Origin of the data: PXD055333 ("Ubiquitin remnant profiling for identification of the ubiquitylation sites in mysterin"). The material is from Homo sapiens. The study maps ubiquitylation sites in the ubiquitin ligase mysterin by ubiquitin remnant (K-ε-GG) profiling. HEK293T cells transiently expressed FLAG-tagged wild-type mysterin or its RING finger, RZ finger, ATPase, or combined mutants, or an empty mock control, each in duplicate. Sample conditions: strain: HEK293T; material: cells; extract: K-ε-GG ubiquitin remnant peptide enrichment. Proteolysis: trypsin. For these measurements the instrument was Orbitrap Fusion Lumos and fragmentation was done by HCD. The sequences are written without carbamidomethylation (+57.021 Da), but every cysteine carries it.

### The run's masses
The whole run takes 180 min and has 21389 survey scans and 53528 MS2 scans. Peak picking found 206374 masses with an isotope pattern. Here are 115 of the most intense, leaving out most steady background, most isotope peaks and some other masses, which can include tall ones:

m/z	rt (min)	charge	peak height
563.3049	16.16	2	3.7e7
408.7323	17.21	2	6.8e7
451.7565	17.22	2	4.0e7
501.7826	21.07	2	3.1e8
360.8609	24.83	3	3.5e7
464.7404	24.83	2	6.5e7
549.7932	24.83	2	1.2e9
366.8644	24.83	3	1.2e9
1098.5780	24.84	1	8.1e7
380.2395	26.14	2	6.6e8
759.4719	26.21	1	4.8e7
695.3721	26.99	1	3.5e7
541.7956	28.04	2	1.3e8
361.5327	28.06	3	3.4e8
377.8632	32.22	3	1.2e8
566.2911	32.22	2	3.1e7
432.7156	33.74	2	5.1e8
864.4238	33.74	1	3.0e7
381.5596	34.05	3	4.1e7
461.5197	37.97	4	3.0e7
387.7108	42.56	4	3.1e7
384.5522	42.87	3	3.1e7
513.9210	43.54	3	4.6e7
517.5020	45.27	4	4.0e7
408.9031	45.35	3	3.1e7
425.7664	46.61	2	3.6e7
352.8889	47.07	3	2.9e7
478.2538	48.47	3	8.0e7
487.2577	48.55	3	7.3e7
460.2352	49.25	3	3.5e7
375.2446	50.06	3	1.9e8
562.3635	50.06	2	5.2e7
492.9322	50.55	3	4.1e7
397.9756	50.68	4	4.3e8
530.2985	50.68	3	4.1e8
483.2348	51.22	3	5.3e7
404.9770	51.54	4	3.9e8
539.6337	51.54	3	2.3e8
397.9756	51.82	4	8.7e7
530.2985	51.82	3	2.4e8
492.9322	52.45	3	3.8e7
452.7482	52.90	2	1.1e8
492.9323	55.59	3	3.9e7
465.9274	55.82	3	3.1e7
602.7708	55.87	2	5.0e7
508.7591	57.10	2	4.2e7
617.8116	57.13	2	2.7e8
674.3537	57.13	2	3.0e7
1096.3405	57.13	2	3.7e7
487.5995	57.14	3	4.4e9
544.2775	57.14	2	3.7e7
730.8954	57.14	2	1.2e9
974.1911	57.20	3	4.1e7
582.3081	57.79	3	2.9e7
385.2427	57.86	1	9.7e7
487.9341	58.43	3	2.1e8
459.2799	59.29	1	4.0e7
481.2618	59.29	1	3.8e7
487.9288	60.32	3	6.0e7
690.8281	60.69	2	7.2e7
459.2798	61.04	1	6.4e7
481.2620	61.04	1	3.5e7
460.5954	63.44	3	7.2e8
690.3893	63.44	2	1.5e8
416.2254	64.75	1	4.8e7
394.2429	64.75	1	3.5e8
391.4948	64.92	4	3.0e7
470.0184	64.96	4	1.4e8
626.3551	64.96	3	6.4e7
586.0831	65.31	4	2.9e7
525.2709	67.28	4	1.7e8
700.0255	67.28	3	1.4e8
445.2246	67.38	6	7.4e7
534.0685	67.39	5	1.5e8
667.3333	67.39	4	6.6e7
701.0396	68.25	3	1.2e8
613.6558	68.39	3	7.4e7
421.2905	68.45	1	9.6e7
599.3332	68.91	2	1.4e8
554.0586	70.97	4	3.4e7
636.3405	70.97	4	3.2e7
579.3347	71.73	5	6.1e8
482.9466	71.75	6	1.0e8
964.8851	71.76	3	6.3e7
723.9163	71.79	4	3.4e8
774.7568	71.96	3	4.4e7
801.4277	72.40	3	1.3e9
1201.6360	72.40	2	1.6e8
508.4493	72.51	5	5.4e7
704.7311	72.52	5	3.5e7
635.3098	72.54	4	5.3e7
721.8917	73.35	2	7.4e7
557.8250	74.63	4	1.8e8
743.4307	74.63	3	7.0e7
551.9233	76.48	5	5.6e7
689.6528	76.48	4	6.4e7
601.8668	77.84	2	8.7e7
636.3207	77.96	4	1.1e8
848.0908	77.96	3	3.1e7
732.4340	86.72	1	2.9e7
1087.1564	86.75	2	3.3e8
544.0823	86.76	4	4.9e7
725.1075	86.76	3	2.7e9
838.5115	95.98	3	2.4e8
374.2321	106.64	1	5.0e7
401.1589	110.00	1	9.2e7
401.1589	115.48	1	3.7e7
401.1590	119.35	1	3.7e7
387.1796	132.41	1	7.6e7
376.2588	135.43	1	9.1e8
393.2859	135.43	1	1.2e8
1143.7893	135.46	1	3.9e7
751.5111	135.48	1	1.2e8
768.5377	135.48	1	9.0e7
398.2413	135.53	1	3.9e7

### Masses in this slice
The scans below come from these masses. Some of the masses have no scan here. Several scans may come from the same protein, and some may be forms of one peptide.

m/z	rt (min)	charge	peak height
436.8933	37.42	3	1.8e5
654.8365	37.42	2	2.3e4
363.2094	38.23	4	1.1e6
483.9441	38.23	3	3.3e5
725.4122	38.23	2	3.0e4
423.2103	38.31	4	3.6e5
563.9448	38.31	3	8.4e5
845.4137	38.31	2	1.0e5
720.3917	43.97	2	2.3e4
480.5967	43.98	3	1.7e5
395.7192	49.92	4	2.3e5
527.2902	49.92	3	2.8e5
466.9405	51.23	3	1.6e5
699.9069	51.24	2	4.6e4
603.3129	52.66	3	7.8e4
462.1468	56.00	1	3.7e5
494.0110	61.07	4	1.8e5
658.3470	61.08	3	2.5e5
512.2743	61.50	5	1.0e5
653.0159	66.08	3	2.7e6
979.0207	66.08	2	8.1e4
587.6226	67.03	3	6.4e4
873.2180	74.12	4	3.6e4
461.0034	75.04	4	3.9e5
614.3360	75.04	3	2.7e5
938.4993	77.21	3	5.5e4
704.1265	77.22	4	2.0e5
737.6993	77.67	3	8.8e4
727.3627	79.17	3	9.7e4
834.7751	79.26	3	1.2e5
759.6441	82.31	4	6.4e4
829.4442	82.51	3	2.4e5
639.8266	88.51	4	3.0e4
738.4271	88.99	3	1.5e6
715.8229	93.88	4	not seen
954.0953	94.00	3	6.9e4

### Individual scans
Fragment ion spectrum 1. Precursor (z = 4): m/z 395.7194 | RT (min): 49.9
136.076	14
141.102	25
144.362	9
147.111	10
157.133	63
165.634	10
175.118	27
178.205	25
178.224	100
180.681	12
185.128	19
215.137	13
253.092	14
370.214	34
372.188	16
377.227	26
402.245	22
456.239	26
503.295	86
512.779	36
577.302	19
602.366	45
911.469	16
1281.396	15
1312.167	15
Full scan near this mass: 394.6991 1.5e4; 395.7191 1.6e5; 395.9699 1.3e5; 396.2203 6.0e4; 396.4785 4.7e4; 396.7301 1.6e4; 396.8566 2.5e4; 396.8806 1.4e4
Annotation:
ion	m/z
y1	175.118
y3	402.245
y4	503.295
y5	602.366
y6^2+	370.214
y8	911.469
y8^2+	456.239
y9^2+	512.779
y10^2+	577.302
b2	185.128
a2	157.133
internal DH	253.092
internal K[GG]E	372.188
Plausible peptides:
- AIK[GG]ELGDHVTNLR (0.99)
Protein: Ferritin heavy chain (FTH1, P02794)

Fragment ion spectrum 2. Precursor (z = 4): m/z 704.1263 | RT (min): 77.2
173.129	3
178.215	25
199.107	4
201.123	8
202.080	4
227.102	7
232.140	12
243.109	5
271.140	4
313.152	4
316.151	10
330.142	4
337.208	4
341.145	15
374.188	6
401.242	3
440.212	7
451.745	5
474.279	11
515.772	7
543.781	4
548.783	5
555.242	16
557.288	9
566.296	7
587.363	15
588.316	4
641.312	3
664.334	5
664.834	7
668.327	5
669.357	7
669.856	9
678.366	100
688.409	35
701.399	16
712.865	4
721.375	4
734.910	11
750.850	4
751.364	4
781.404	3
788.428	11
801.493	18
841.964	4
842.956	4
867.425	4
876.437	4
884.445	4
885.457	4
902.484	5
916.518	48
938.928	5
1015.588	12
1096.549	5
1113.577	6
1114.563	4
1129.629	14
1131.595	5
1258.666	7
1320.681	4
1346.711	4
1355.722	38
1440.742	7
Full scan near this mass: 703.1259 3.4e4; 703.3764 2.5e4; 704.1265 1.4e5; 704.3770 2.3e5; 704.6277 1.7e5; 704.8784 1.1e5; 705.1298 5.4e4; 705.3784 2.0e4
Annotation:
ion	m/z
y2	232.140
y3	474.279
y4	587.363
y5	688.409
y6	801.493
y7	916.518
y8	1015.588
y9	1129.629
y10	1258.666
y11	1355.722
y11^2+	678.366
y12^2+	734.910
y14^2+	841.964
y19^2+	1113.577
b2	374.188
b4	588.316
b5	701.399
b6	788.428
b7	902.484
b7^2+	451.745
b8^2+	515.772
b9	1131.595
b9^2+	566.296
y11-H2O^2+	669.357
y11-NH3^2+	669.856
b7-NH3	885.457
b9-NH3	1114.563
b9-H2O^2+	557.288
b11-H2O^2+	664.334
b11-NH3^2+	664.834
b12-H2O	1440.742
b12-NH3^2+	721.375
internal LS-CO	173.129
internal PE-CO	199.107
internal LS	201.123
internal SN	202.080
internal PE	227.102
internal NQ	243.109
internal TVD	316.151
internal SNQ	330.142
internal PEN	341.145
internal PENV	440.212
internal PENVD	555.242
internal PENVDI	668.327
Plausible peptides:
- MK[GG]TILSNQTVDIPENVDITLK[GG]GR (0.85)
Protein: Large ribosomal subunit protein uL6 (RPL9, P32969)

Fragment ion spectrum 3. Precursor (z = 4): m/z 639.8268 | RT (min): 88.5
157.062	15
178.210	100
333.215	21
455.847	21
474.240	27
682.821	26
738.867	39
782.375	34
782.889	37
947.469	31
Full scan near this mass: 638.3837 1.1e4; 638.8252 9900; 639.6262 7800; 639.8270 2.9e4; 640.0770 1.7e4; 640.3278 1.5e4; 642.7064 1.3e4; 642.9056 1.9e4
Annotation:
ion	m/z
y8	947.469
y8^2+	474.240
y13^2+	738.867
y14^2+	782.375
Plausible peptides:
- TFK[GG]EFLLSLDDSVDETEAVKR (0.60)
Protein: Serrate RNA effector molecule homolog (SRRT, Q9BXP5), if the peptide is right

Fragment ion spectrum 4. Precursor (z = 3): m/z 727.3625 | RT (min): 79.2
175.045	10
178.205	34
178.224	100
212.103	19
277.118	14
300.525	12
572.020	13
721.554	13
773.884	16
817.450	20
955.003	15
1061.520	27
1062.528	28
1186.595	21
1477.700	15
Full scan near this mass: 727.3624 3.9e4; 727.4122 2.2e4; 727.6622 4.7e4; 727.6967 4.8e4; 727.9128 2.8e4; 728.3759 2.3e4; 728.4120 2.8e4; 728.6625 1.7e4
Annotation:
ion	m/z
y6	817.450
y8	1061.520
y12	1477.700
b2	277.118
y8 iso1	1062.528
Plausible peptides:
- EFLLSLDDSVDETEAVK[GG]R (0.60)
Protein: Serrate RNA effector molecule homolog (SRRT, Q9BXP5), if the peptide is right

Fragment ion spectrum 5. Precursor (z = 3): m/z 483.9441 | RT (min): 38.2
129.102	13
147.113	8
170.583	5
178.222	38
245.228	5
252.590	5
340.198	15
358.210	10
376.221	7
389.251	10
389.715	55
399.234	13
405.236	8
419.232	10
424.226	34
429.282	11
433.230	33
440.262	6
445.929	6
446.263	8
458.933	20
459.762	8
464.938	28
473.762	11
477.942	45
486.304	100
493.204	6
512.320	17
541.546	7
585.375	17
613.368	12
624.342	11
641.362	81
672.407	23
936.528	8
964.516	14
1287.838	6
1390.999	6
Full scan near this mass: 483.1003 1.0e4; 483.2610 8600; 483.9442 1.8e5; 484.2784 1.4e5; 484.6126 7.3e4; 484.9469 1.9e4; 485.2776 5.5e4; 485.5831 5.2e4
Annotation:
ion	m/z
y1	147.113
y2	389.251
y3	486.304
y4	585.375
y5	672.407
y6^2+	405.236
b3	399.234
b4	512.320
b5	641.362
b6^2+	389.715
b7^2+	433.230
b8	964.516
y1-H2O	129.102
b5-NH3	624.342
b7-H2O^2+	424.226
b8-H2O^2+	473.762
a5	613.368
a8	936.528
prec-H2O^3+	477.942
internal PK[GG]	340.198
Plausible peptides:
- RLEIEHSVPK[GG]K (0.99)
Protein: Insulin-like growth factor 2 mRNA-binding protein 1 (IGF2BP1, Q9NZI8)

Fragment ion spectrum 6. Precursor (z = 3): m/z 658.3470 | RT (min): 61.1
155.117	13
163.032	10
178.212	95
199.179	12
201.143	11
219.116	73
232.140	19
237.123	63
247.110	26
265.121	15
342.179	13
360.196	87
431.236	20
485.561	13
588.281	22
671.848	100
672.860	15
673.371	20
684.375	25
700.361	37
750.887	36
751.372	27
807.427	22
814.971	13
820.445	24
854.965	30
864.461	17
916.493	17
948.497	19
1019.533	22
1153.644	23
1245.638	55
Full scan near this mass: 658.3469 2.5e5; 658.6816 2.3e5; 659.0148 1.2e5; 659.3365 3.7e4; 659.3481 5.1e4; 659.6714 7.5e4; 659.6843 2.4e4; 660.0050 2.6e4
Annotation:
ion	m/z
y2	232.140
y4	431.236
y5	673.371
y6	820.445
y7	948.497
y8	1019.533
y10	1245.638
y11^2+	671.848
y12^2+	700.361
y13^2+	750.887
b2	247.110
b3	360.196
b14^2+	807.427
y15-H2O^2+	854.965
b3-H2O	342.179
a2	219.116
Plausible peptides:
- M[Oxidation]VIITGPPEAQFK[GG]AQGR (0.99)
Protein: Insulin-like growth factor 2 mRNA-binding protein 1 (IGF2BP1, Q9NZI8) (or a close relative)

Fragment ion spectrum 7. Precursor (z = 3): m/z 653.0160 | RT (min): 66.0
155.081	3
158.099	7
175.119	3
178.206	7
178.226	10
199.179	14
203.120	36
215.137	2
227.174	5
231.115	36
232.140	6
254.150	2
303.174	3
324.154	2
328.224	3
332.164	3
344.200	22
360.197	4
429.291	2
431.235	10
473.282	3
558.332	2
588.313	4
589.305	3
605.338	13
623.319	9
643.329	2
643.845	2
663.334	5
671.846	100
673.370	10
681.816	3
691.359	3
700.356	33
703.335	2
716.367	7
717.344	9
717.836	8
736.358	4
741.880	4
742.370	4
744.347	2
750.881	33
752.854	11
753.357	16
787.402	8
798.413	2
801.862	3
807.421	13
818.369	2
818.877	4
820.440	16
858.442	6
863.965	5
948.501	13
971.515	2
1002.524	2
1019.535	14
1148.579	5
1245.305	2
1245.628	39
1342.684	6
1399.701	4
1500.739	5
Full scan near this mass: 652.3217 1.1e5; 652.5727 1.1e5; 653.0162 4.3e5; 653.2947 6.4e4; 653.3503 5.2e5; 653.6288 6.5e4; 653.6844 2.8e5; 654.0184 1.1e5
Compared with scan 6, this peptide measures about 15.99 Da lighter. Recurring here: that scan's y5, y6, y7, y8, y10, y11^2+, y12^2+ and y13^2+. Shifted by that mass: that scan's b2 to 231.115, b3 to 344.200.
Annotation:
ion	m/z
y1	175.119
y2	232.140
y3	360.197
y4	431.235
y5	673.370
y6	820.440
y7	948.501
y8	1019.535
y9	1148.579
y10	1245.628
y10^2+	623.319
y11	1342.684
y11^2+	671.846
y12	1399.701
y12^2+	700.356
y13	1500.739
y13^2+	750.881
y14^2+	807.421
y15^2+	863.965
b2	231.115
b3	344.200
b5	558.332
y11-NH3^2+	663.334
y13-H2O^2+	741.880
y13-NH3^2+	742.370
y14-H2O^2+	798.413
a2	203.120
internal GP	155.081
internal II-CO	199.179
internal IT	215.137
internal II	227.174
internal PPE	324.154
internal IIT	328.224
internal AQFK[GG]	589.305
Plausible peptides:
- MVIITGPPEAQFK[GG]AQGR (0.99)
Protein: Insulin-like growth factor 2 mRNA-binding protein 1 (IGF2BP1, Q9NZI8) (or a close relative)

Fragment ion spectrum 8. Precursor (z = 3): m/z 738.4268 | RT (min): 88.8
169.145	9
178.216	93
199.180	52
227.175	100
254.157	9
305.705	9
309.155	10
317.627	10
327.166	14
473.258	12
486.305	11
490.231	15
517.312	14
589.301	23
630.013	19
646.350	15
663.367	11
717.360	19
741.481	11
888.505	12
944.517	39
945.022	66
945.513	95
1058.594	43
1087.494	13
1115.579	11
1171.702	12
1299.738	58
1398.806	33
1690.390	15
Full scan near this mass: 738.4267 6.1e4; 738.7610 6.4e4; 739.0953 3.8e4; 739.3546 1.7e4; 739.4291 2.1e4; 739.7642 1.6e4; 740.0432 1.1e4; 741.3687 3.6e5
Annotation:
ion	m/z
y5	517.312
y6	646.350
y8	945.513
y8^2+	473.258
y9	1058.594
y12	1299.738
y13	1398.806
y17^2+	944.517
y17^3+	630.013
b2	227.175
a2	199.180
internal PTQ-H2O	309.155
internal PTQ	327.166
internal PTQY	490.231
internal PTQYV	589.301
y17^2+ iso1	945.022
Plausible peptides:
- LLVPTQYVGAIIGK[GG]EGATIR (0.99)
Protein: Insulin-like growth factor 2 mRNA-binding protein 1 (IGF2BP1, Q9NZI8)

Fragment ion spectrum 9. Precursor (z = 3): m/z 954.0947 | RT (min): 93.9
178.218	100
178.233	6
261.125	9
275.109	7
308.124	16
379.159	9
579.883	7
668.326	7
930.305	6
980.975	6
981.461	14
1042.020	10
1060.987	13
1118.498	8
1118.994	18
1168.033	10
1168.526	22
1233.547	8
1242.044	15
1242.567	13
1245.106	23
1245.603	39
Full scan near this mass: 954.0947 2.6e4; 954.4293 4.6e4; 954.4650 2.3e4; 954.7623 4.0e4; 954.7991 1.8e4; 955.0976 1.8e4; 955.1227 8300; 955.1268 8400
Annotation:
ion	m/z
y6	668.326
y16^2+	980.975
y17^2+	1060.987
y18^2+	1118.498
y19^2+	1168.033
b3	308.124
b4	379.159
y18^2+ iso1	1118.994
y19^2+ iso1	1168.526
Plausible peptides:
- SGYAFVDCPDEHWAMK[GG]AIETFSGK (0.90)
Protein: Insulin-like growth factor 2 mRNA-binding protein 1 (IGF2BP1, Q9NZI8)

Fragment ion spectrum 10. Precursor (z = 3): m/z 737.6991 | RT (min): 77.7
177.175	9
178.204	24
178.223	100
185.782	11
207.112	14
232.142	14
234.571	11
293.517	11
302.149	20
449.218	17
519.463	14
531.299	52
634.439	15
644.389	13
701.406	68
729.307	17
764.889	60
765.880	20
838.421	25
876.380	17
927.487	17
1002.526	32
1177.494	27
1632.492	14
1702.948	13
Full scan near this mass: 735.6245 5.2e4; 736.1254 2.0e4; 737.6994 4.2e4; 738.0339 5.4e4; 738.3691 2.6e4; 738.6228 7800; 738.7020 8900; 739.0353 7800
Annotation:
ion	m/z
y2	232.142
y4	531.299
y5	644.389
y6	701.406
y9	1002.526
y15^2+	764.889
y16^2+	838.421
a2	207.112
internal PGF	302.149
internal PGFF	449.218
Plausible peptides:
- FSPGFFPGTGDVSDVGLGK[GG]GR (0.90)
Protein: Histone deacetylase 8 (HDAC8, Q9BY41)

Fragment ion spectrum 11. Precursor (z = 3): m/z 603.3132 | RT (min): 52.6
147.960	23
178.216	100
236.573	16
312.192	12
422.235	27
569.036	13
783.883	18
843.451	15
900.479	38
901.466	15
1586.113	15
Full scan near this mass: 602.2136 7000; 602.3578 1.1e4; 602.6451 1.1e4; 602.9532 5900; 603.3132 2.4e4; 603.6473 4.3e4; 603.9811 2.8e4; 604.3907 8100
Annotation:
ion	m/z
y6	843.451
y6^2+	422.235
y7	900.479
y12^2+	783.883
Plausible peptides:
- LKEENFFGPK[GG]EEVK (0.50)
- LKEENFFGPKEEVK[GG] (0.10)
Protein: Insulin-like growth factor 2 mRNA-binding protein 1 (IGF2BP1, Q9NZI8), if the peptide is right

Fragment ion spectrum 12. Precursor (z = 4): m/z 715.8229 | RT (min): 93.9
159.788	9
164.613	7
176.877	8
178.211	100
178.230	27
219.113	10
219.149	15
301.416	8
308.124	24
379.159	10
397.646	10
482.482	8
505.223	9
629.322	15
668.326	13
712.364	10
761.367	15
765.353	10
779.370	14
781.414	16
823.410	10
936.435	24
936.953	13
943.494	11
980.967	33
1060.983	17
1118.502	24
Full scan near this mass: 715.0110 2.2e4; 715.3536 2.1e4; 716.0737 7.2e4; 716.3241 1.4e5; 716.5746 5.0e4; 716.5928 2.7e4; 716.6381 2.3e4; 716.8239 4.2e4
The same neutral mass as scan 9, in a different charge state and at about the same time. Recurring here: scan 9's b3, b4, y6, y16^2+, y17^2+ and y18^2+.
Annotation:
ion	m/z
y6	668.326
y7	781.414
y16^2+	980.967
y17^2+	1060.983
y18^2+	1118.502
b3	308.124
b4	379.159
Plausible peptides:
- SGYAFVDCPDEHWAMK[GG]AIETFSGK (0.90)
Protein: Insulin-like growth factor 2 mRNA-binding protein 1 (IGF2BP1, Q9NZI8)

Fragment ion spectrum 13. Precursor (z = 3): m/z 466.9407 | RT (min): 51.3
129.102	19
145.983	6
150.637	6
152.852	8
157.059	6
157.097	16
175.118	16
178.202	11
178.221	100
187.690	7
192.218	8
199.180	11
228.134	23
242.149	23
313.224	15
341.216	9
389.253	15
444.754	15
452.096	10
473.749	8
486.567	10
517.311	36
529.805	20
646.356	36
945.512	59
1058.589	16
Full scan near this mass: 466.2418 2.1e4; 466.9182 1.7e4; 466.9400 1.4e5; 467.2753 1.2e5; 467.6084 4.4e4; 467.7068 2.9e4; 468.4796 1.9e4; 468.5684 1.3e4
Against scan 8, this peptide measures about 814.46 Da lighter. Shared peaks include scan 8's y5, y6, y8 and y9.
Annotation:
ion	m/z
y1	175.118
y3	389.253
y5	517.311
y6	646.356
y7^2+	444.754
y8	945.512
y9	1058.589
y9^2+	529.805
b2	157.097
b3	228.134
b4	341.216
a2	129.102
a4	313.224
internal GAI	242.149
Plausible peptides:
- VGAIIGK[GG]EGATIR (0.99)
Protein: Insulin-like growth factor 2 mRNA-binding protein 1 (IGF2BP1, Q9NZI8) (or a close relative)

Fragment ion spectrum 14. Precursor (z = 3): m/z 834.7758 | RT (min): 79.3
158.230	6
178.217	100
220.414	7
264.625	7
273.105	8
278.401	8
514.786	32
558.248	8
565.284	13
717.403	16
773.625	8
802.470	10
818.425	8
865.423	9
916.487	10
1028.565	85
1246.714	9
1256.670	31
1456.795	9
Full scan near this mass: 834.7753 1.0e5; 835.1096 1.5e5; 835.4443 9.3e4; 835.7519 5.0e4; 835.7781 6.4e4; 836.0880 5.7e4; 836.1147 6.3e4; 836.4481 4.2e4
Annotation:
ion	m/z
y7	802.470
y9	1028.565
y9^2+	514.786
y11	1256.670
y13	1456.795
b5	717.403
b9-H2O^2+	565.284
Plausible peptides:
- M[Oxidation]K[GG]TILSNQTVDIPENVDITLK (0.90)
Protein: Large ribosomal subunit protein uL6 (RPL9, P32969)

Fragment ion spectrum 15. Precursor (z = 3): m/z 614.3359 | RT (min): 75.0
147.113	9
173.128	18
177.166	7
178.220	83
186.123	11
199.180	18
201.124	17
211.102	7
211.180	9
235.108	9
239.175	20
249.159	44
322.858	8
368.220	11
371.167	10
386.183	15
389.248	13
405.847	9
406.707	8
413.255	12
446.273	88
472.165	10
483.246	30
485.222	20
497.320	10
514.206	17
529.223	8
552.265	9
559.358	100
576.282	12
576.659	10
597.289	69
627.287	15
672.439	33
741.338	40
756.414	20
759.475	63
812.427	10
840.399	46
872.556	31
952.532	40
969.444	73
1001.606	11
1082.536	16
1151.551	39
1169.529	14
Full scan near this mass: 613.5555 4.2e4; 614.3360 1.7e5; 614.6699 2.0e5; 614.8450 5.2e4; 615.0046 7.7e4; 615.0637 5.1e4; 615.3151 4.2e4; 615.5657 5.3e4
Annotation:
ion	m/z
y1	147.113
y2	389.248
y3	446.273
y4	559.358
y5	672.439
y6	759.475
y7	872.556
y8	1001.606
b4	514.206
b5	627.287
b6	741.338
b6^2+	371.167
b7	840.399
b8	969.444
b8^2+	485.222
b9	1082.536
b10-H2O	1151.551
b10-H2O^2+	576.282
a2	235.108
internal LS-CO	173.128
internal LS	201.124
internal LGK[GG]	413.255
Plausible peptides:
- DFNHINVELSLLGK[GG]K (0.95)
Protein: Large ribosomal subunit protein uL6 (RPL9, P32969)

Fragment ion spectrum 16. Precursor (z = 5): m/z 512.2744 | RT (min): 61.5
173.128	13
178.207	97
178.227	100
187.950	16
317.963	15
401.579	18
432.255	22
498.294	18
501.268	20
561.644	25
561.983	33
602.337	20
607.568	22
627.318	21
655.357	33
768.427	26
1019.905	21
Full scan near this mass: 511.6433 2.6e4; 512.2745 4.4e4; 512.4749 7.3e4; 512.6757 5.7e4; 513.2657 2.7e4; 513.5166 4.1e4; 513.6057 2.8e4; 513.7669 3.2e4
Annotation:
ion	m/z
y5	655.357
y6	768.427
y8^2+	498.294
y14^3+	561.644
y14^3+ iso1	561.983
Plausible peptides:
- LK[GG]EENFFGPKEEVKLETHIR (0.20)
- LKEENFFGPK[GG]EEVKLETHIR (0.20)
- LKEENFFGPKEEVK[GG]LETHIR (0.20)
Protein: Insulin-like growth factor 2 mRNA-binding protein 1 (IGF2BP1, Q9NZI8), if the peptide is right

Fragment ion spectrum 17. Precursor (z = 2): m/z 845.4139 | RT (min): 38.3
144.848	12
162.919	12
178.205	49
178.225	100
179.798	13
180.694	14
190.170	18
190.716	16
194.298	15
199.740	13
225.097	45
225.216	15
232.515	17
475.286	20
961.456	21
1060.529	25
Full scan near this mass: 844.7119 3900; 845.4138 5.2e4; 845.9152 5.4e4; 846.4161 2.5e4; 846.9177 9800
Annotation:
ion	m/z
y4	475.286
y9	961.456
y10	1060.529
b2	225.097
Plausible peptides:
- SHYK[GG]VGENADSQIK (0.90)
Protein: Histone H1.0 (H1-0, P07305)

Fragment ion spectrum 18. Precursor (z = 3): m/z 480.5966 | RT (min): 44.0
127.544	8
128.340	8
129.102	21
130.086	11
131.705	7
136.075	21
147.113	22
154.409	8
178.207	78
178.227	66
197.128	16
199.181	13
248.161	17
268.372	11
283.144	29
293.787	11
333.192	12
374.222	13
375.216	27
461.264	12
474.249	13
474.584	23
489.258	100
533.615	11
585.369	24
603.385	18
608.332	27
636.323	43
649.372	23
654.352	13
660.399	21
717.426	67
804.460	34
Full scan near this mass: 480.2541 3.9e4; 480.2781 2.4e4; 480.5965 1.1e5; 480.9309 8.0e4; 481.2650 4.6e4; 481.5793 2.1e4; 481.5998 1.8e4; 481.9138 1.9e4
Annotation:
ion	m/z
y1	147.113
y2	248.161
y4	603.385
y5	660.399
y6	717.426
y7	804.460
b3	375.216
b4	489.258
b5	636.323
y1-H2O	129.102
y1-NH3	130.086
y4-H2O	585.369
a4	461.264
a5	608.332
Plausible peptides:
- RFANFSGGK[GG]ITK (0.99)
Protein: Ubiquitin carboxyl-terminal hydrolase 36 (USP36, Q9P275)

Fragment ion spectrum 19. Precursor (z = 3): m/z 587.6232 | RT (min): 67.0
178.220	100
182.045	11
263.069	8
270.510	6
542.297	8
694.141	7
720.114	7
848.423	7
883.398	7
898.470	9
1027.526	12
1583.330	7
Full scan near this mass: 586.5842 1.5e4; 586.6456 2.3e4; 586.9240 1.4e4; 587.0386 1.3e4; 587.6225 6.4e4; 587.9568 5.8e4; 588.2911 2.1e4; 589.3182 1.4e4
Annotation:
ion	m/z
y4	542.297
y6	898.470
y7	1027.526
b2	263.069
Plausible peptides:
- DM[Oxidation]TTGIVENK[GG]FTFK (0.90)
Protein: Guanine nucleotide-binding protein G(z) subunit alpha (GNAZ, P19086)

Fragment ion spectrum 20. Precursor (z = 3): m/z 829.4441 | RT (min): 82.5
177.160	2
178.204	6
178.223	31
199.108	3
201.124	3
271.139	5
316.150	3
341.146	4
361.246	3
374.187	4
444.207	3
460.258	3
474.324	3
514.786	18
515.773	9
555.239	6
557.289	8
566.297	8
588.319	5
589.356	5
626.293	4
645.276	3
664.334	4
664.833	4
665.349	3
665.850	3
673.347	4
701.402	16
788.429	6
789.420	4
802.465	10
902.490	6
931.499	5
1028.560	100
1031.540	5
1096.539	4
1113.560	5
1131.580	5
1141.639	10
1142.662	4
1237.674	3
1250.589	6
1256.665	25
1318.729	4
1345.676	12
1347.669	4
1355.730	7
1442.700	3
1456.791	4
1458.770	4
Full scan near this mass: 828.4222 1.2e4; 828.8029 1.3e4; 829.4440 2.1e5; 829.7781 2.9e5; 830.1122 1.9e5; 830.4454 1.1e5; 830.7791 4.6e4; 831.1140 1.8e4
Relative to scan 14, the neutral mass is about 16.00 Da lighter. The peaks in common include that scan's y7, y9, y9^2+, y11 and y13. Moved by the same mass: scan 14's b5 to 701.402.
Annotation:
ion	m/z
y3	361.246
y4	474.324
y5	589.356
y7	802.465
y8	931.499
y9	1028.560
y9^2+	514.786
y10	1141.639
y11	1256.665
y12	1355.730
y13	1456.791
b2	374.187
b4	588.319
b5	701.402
b6	788.429
b7	902.490
b8^2+	515.773
b9	1131.580
b9^2+	566.297
b11	1345.676
b11^2+	673.347
b12	1458.770
b9-H2O	1113.560
b9-H2O^2+	557.289
b11-H2O^2+	664.334
b11-NH3^2+	664.833
internal LS	201.124
internal TVD	316.150
internal PEN	341.146
internal QTVD	444.207
internal PENVD	555.239
Plausible peptides:
- MK[GG]TILSNQTVDIPENVDITLK (0.99)
Protein: Large ribosomal subunit protein uL6 (RPL9, P32969)

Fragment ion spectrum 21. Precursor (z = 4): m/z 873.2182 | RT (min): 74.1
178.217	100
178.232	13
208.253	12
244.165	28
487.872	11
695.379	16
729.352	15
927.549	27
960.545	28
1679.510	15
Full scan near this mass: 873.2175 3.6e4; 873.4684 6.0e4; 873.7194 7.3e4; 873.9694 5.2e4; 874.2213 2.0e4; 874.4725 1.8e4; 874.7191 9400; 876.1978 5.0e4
Annotation:
ion	m/z
y2	244.165
y8	927.549
y16^2+	960.545
internal PQK[GG]VQ	695.379
Plausible peptides:
- VMQQQQQTTQQQLPQK[GG]VQAQVIQETIVPK (0.60)
Protein: Splicing factor 3A subunit 1 (SF3A1, Q15459), if the peptide is right

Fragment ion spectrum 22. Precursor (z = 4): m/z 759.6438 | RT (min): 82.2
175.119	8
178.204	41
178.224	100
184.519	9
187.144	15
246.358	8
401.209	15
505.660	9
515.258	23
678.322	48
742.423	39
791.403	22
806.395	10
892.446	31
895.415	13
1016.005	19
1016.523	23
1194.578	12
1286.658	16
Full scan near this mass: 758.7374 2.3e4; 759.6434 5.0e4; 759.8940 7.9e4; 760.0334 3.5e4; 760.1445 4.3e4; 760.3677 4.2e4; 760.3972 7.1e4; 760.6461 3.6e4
Annotation:
ion	m/z
y1	175.119
y3	401.209
y4	515.258
y5	678.322
y6	791.403
y7	892.446
b10	1286.658
b17^2+	1016.005
Plausible peptides:
- KVEQDTETK[GG]ITISSLQDLTLYNPER (0.45)
- K[GG]VEQDTETKITISSLQDLTLYNPER (0.45)
Protein: Insulin-like growth factor 2 mRNA-binding protein 1 (IGF2BP1, Q9NZI8)

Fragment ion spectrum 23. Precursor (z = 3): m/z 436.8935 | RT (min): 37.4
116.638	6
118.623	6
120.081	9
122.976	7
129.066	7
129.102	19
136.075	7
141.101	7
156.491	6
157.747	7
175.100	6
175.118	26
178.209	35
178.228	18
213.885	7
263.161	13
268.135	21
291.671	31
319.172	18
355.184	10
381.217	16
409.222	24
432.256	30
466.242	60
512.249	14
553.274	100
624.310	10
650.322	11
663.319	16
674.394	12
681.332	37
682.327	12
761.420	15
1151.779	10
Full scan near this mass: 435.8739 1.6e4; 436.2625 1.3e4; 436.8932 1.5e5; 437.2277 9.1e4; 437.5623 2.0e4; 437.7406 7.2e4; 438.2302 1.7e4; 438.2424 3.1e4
Annotation:
ion	m/z
y1	175.118
y3	409.222
y4	466.242
y5	553.274
y6	624.310
y7	681.332
y5-H2O^2+	268.135
y7-H2O	663.319
b4-NH3	512.249
internal GA	129.066
imm F	120.081
Plausible peptides:
- QTK[GG]GVGASGSFR (0.99)
Protein: Histone H1.0 (H1-0, P07305)

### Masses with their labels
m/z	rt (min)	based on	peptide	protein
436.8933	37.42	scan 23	QTK[GG]GVGASGSFR	H1-0
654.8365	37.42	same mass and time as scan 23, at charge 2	QTK[GG]GVGASGSFR	H1-0
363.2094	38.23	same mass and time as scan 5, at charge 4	RLEIEHSVPK[GG]K	IGF2BP1
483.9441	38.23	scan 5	RLEIEHSVPK[GG]K	IGF2BP1
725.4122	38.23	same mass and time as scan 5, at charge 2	RLEIEHSVPK[GG]K	IGF2BP1
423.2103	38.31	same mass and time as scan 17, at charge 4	SHYK[GG]VGENADSQIK	H1-0
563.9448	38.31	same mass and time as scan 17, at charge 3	SHYK[GG]VGENADSQIK	H1-0
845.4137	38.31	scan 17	SHYK[GG]VGENADSQIK	H1-0
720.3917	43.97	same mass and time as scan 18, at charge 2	RFANFSGGK[GG]ITK	USP36
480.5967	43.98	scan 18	RFANFSGGK[GG]ITK	USP36
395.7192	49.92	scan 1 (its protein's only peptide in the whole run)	AIK[GG]ELGDHVTNLR	FTH1 (rests on one peptide)
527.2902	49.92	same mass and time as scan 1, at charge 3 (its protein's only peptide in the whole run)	AIK[GG]ELGDHVTNLR	FTH1 (rests on one peptide)
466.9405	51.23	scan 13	VGAIIGK[GG]EGATIR	IGF2BP1 (or a close relative)
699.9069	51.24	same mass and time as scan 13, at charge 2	VGAIIGK[GG]EGATIR	IGF2BP1 (or a close relative)
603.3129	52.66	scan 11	LKEENFFGPK[GG]EEVK (uncertain)	IGF2BP1, if the peptide is right
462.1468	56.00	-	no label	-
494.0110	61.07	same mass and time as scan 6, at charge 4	M[Oxidation]VIITGPPEAQFK[GG]AQGR	IGF2BP1 (or a close relative)
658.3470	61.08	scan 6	M[Oxidation]VIITGPPEAQFK[GG]AQGR	IGF2BP1 (or a close relative)
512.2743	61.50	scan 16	LK[GG]EENFFGPKEEVKLETHIR (only a guess)	IGF2BP1, if the peptide is right
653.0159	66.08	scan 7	MVIITGPPEAQFK[GG]AQGR	IGF2BP1 (or a close relative)
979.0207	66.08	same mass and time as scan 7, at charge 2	MVIITGPPEAQFK[GG]AQGR	IGF2BP1 (or a close relative)
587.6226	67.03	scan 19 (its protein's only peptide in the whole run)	DM[Oxidation]TTGIVENK[GG]FTFK	GNAZ (rests on one peptide)
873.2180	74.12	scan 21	VMQQQQQTTQQQLPQK[GG]VQAQVIQETIVPK (uncertain)	SF3A1, if the peptide is right
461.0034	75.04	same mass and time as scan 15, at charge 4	DFNHINVELSLLGK[GG]K	RPL9
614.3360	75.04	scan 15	DFNHINVELSLLGK[GG]K	RPL9
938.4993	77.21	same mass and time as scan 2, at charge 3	MK[GG]TILSNQTVDIPENVDITLK[GG]GR	RPL9
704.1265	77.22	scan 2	MK[GG]TILSNQTVDIPENVDITLK[GG]GR	RPL9
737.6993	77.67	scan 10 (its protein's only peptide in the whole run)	FSPGFFPGTGDVSDVGLGK[GG]GR	HDAC8 (rests on one peptide)
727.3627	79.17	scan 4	EFLLSLDDSVDETEAVK[GG]R (uncertain)	SRRT, if the peptide is right
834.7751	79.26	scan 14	M[Oxidation]K[GG]TILSNQTVDIPENVDITLK	RPL9
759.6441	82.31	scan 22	KVEQDTETK[GG]ITISSLQDLTLYNPER (site uncertain)	IGF2BP1
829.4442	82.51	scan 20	MK[GG]TILSNQTVDIPENVDITLK	RPL9
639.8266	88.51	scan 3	TFK[GG]EFLLSLDDSVDETEAVKR (uncertain)	SRRT, if the peptide is right
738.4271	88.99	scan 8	LLVPTQYVGAIIGK[GG]EGATIR	IGF2BP1
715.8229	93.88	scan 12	SGYAFVDCPDEHWAMK[GG]AIETFSGK	IGF2BP1
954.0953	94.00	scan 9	SGYAFVDCPDEHWAMK[GG]AIETFSGK	IGF2BP1

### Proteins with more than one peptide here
- Scans 2, 14, 15 and 20: 3 peptides of Large ribosomal subunit protein uL6 (RPL9, P32969). These scans cover residues 1-23 and 37-51 of its 192 residues.
- Scans 5, 6, 7, 8, 9, 12, 13 and 22: 6 peptides of Insulin-like growth factor 2 mRNA-binding protein 1 (IGF2BP1, Q9NZI8). These scans cover residues 37-60, 67-77, 200-219, 301-325 and 453-469 of its 577 residues. 2 of the peptides could also come from a close relative. Scans 11 and 16 may belong here too.
- Scans 17 and 23: 2 peptides of Histone H1.0 (H1-0, P07305). These scans cover residues 56-69 and 83-94 of its 194 residues.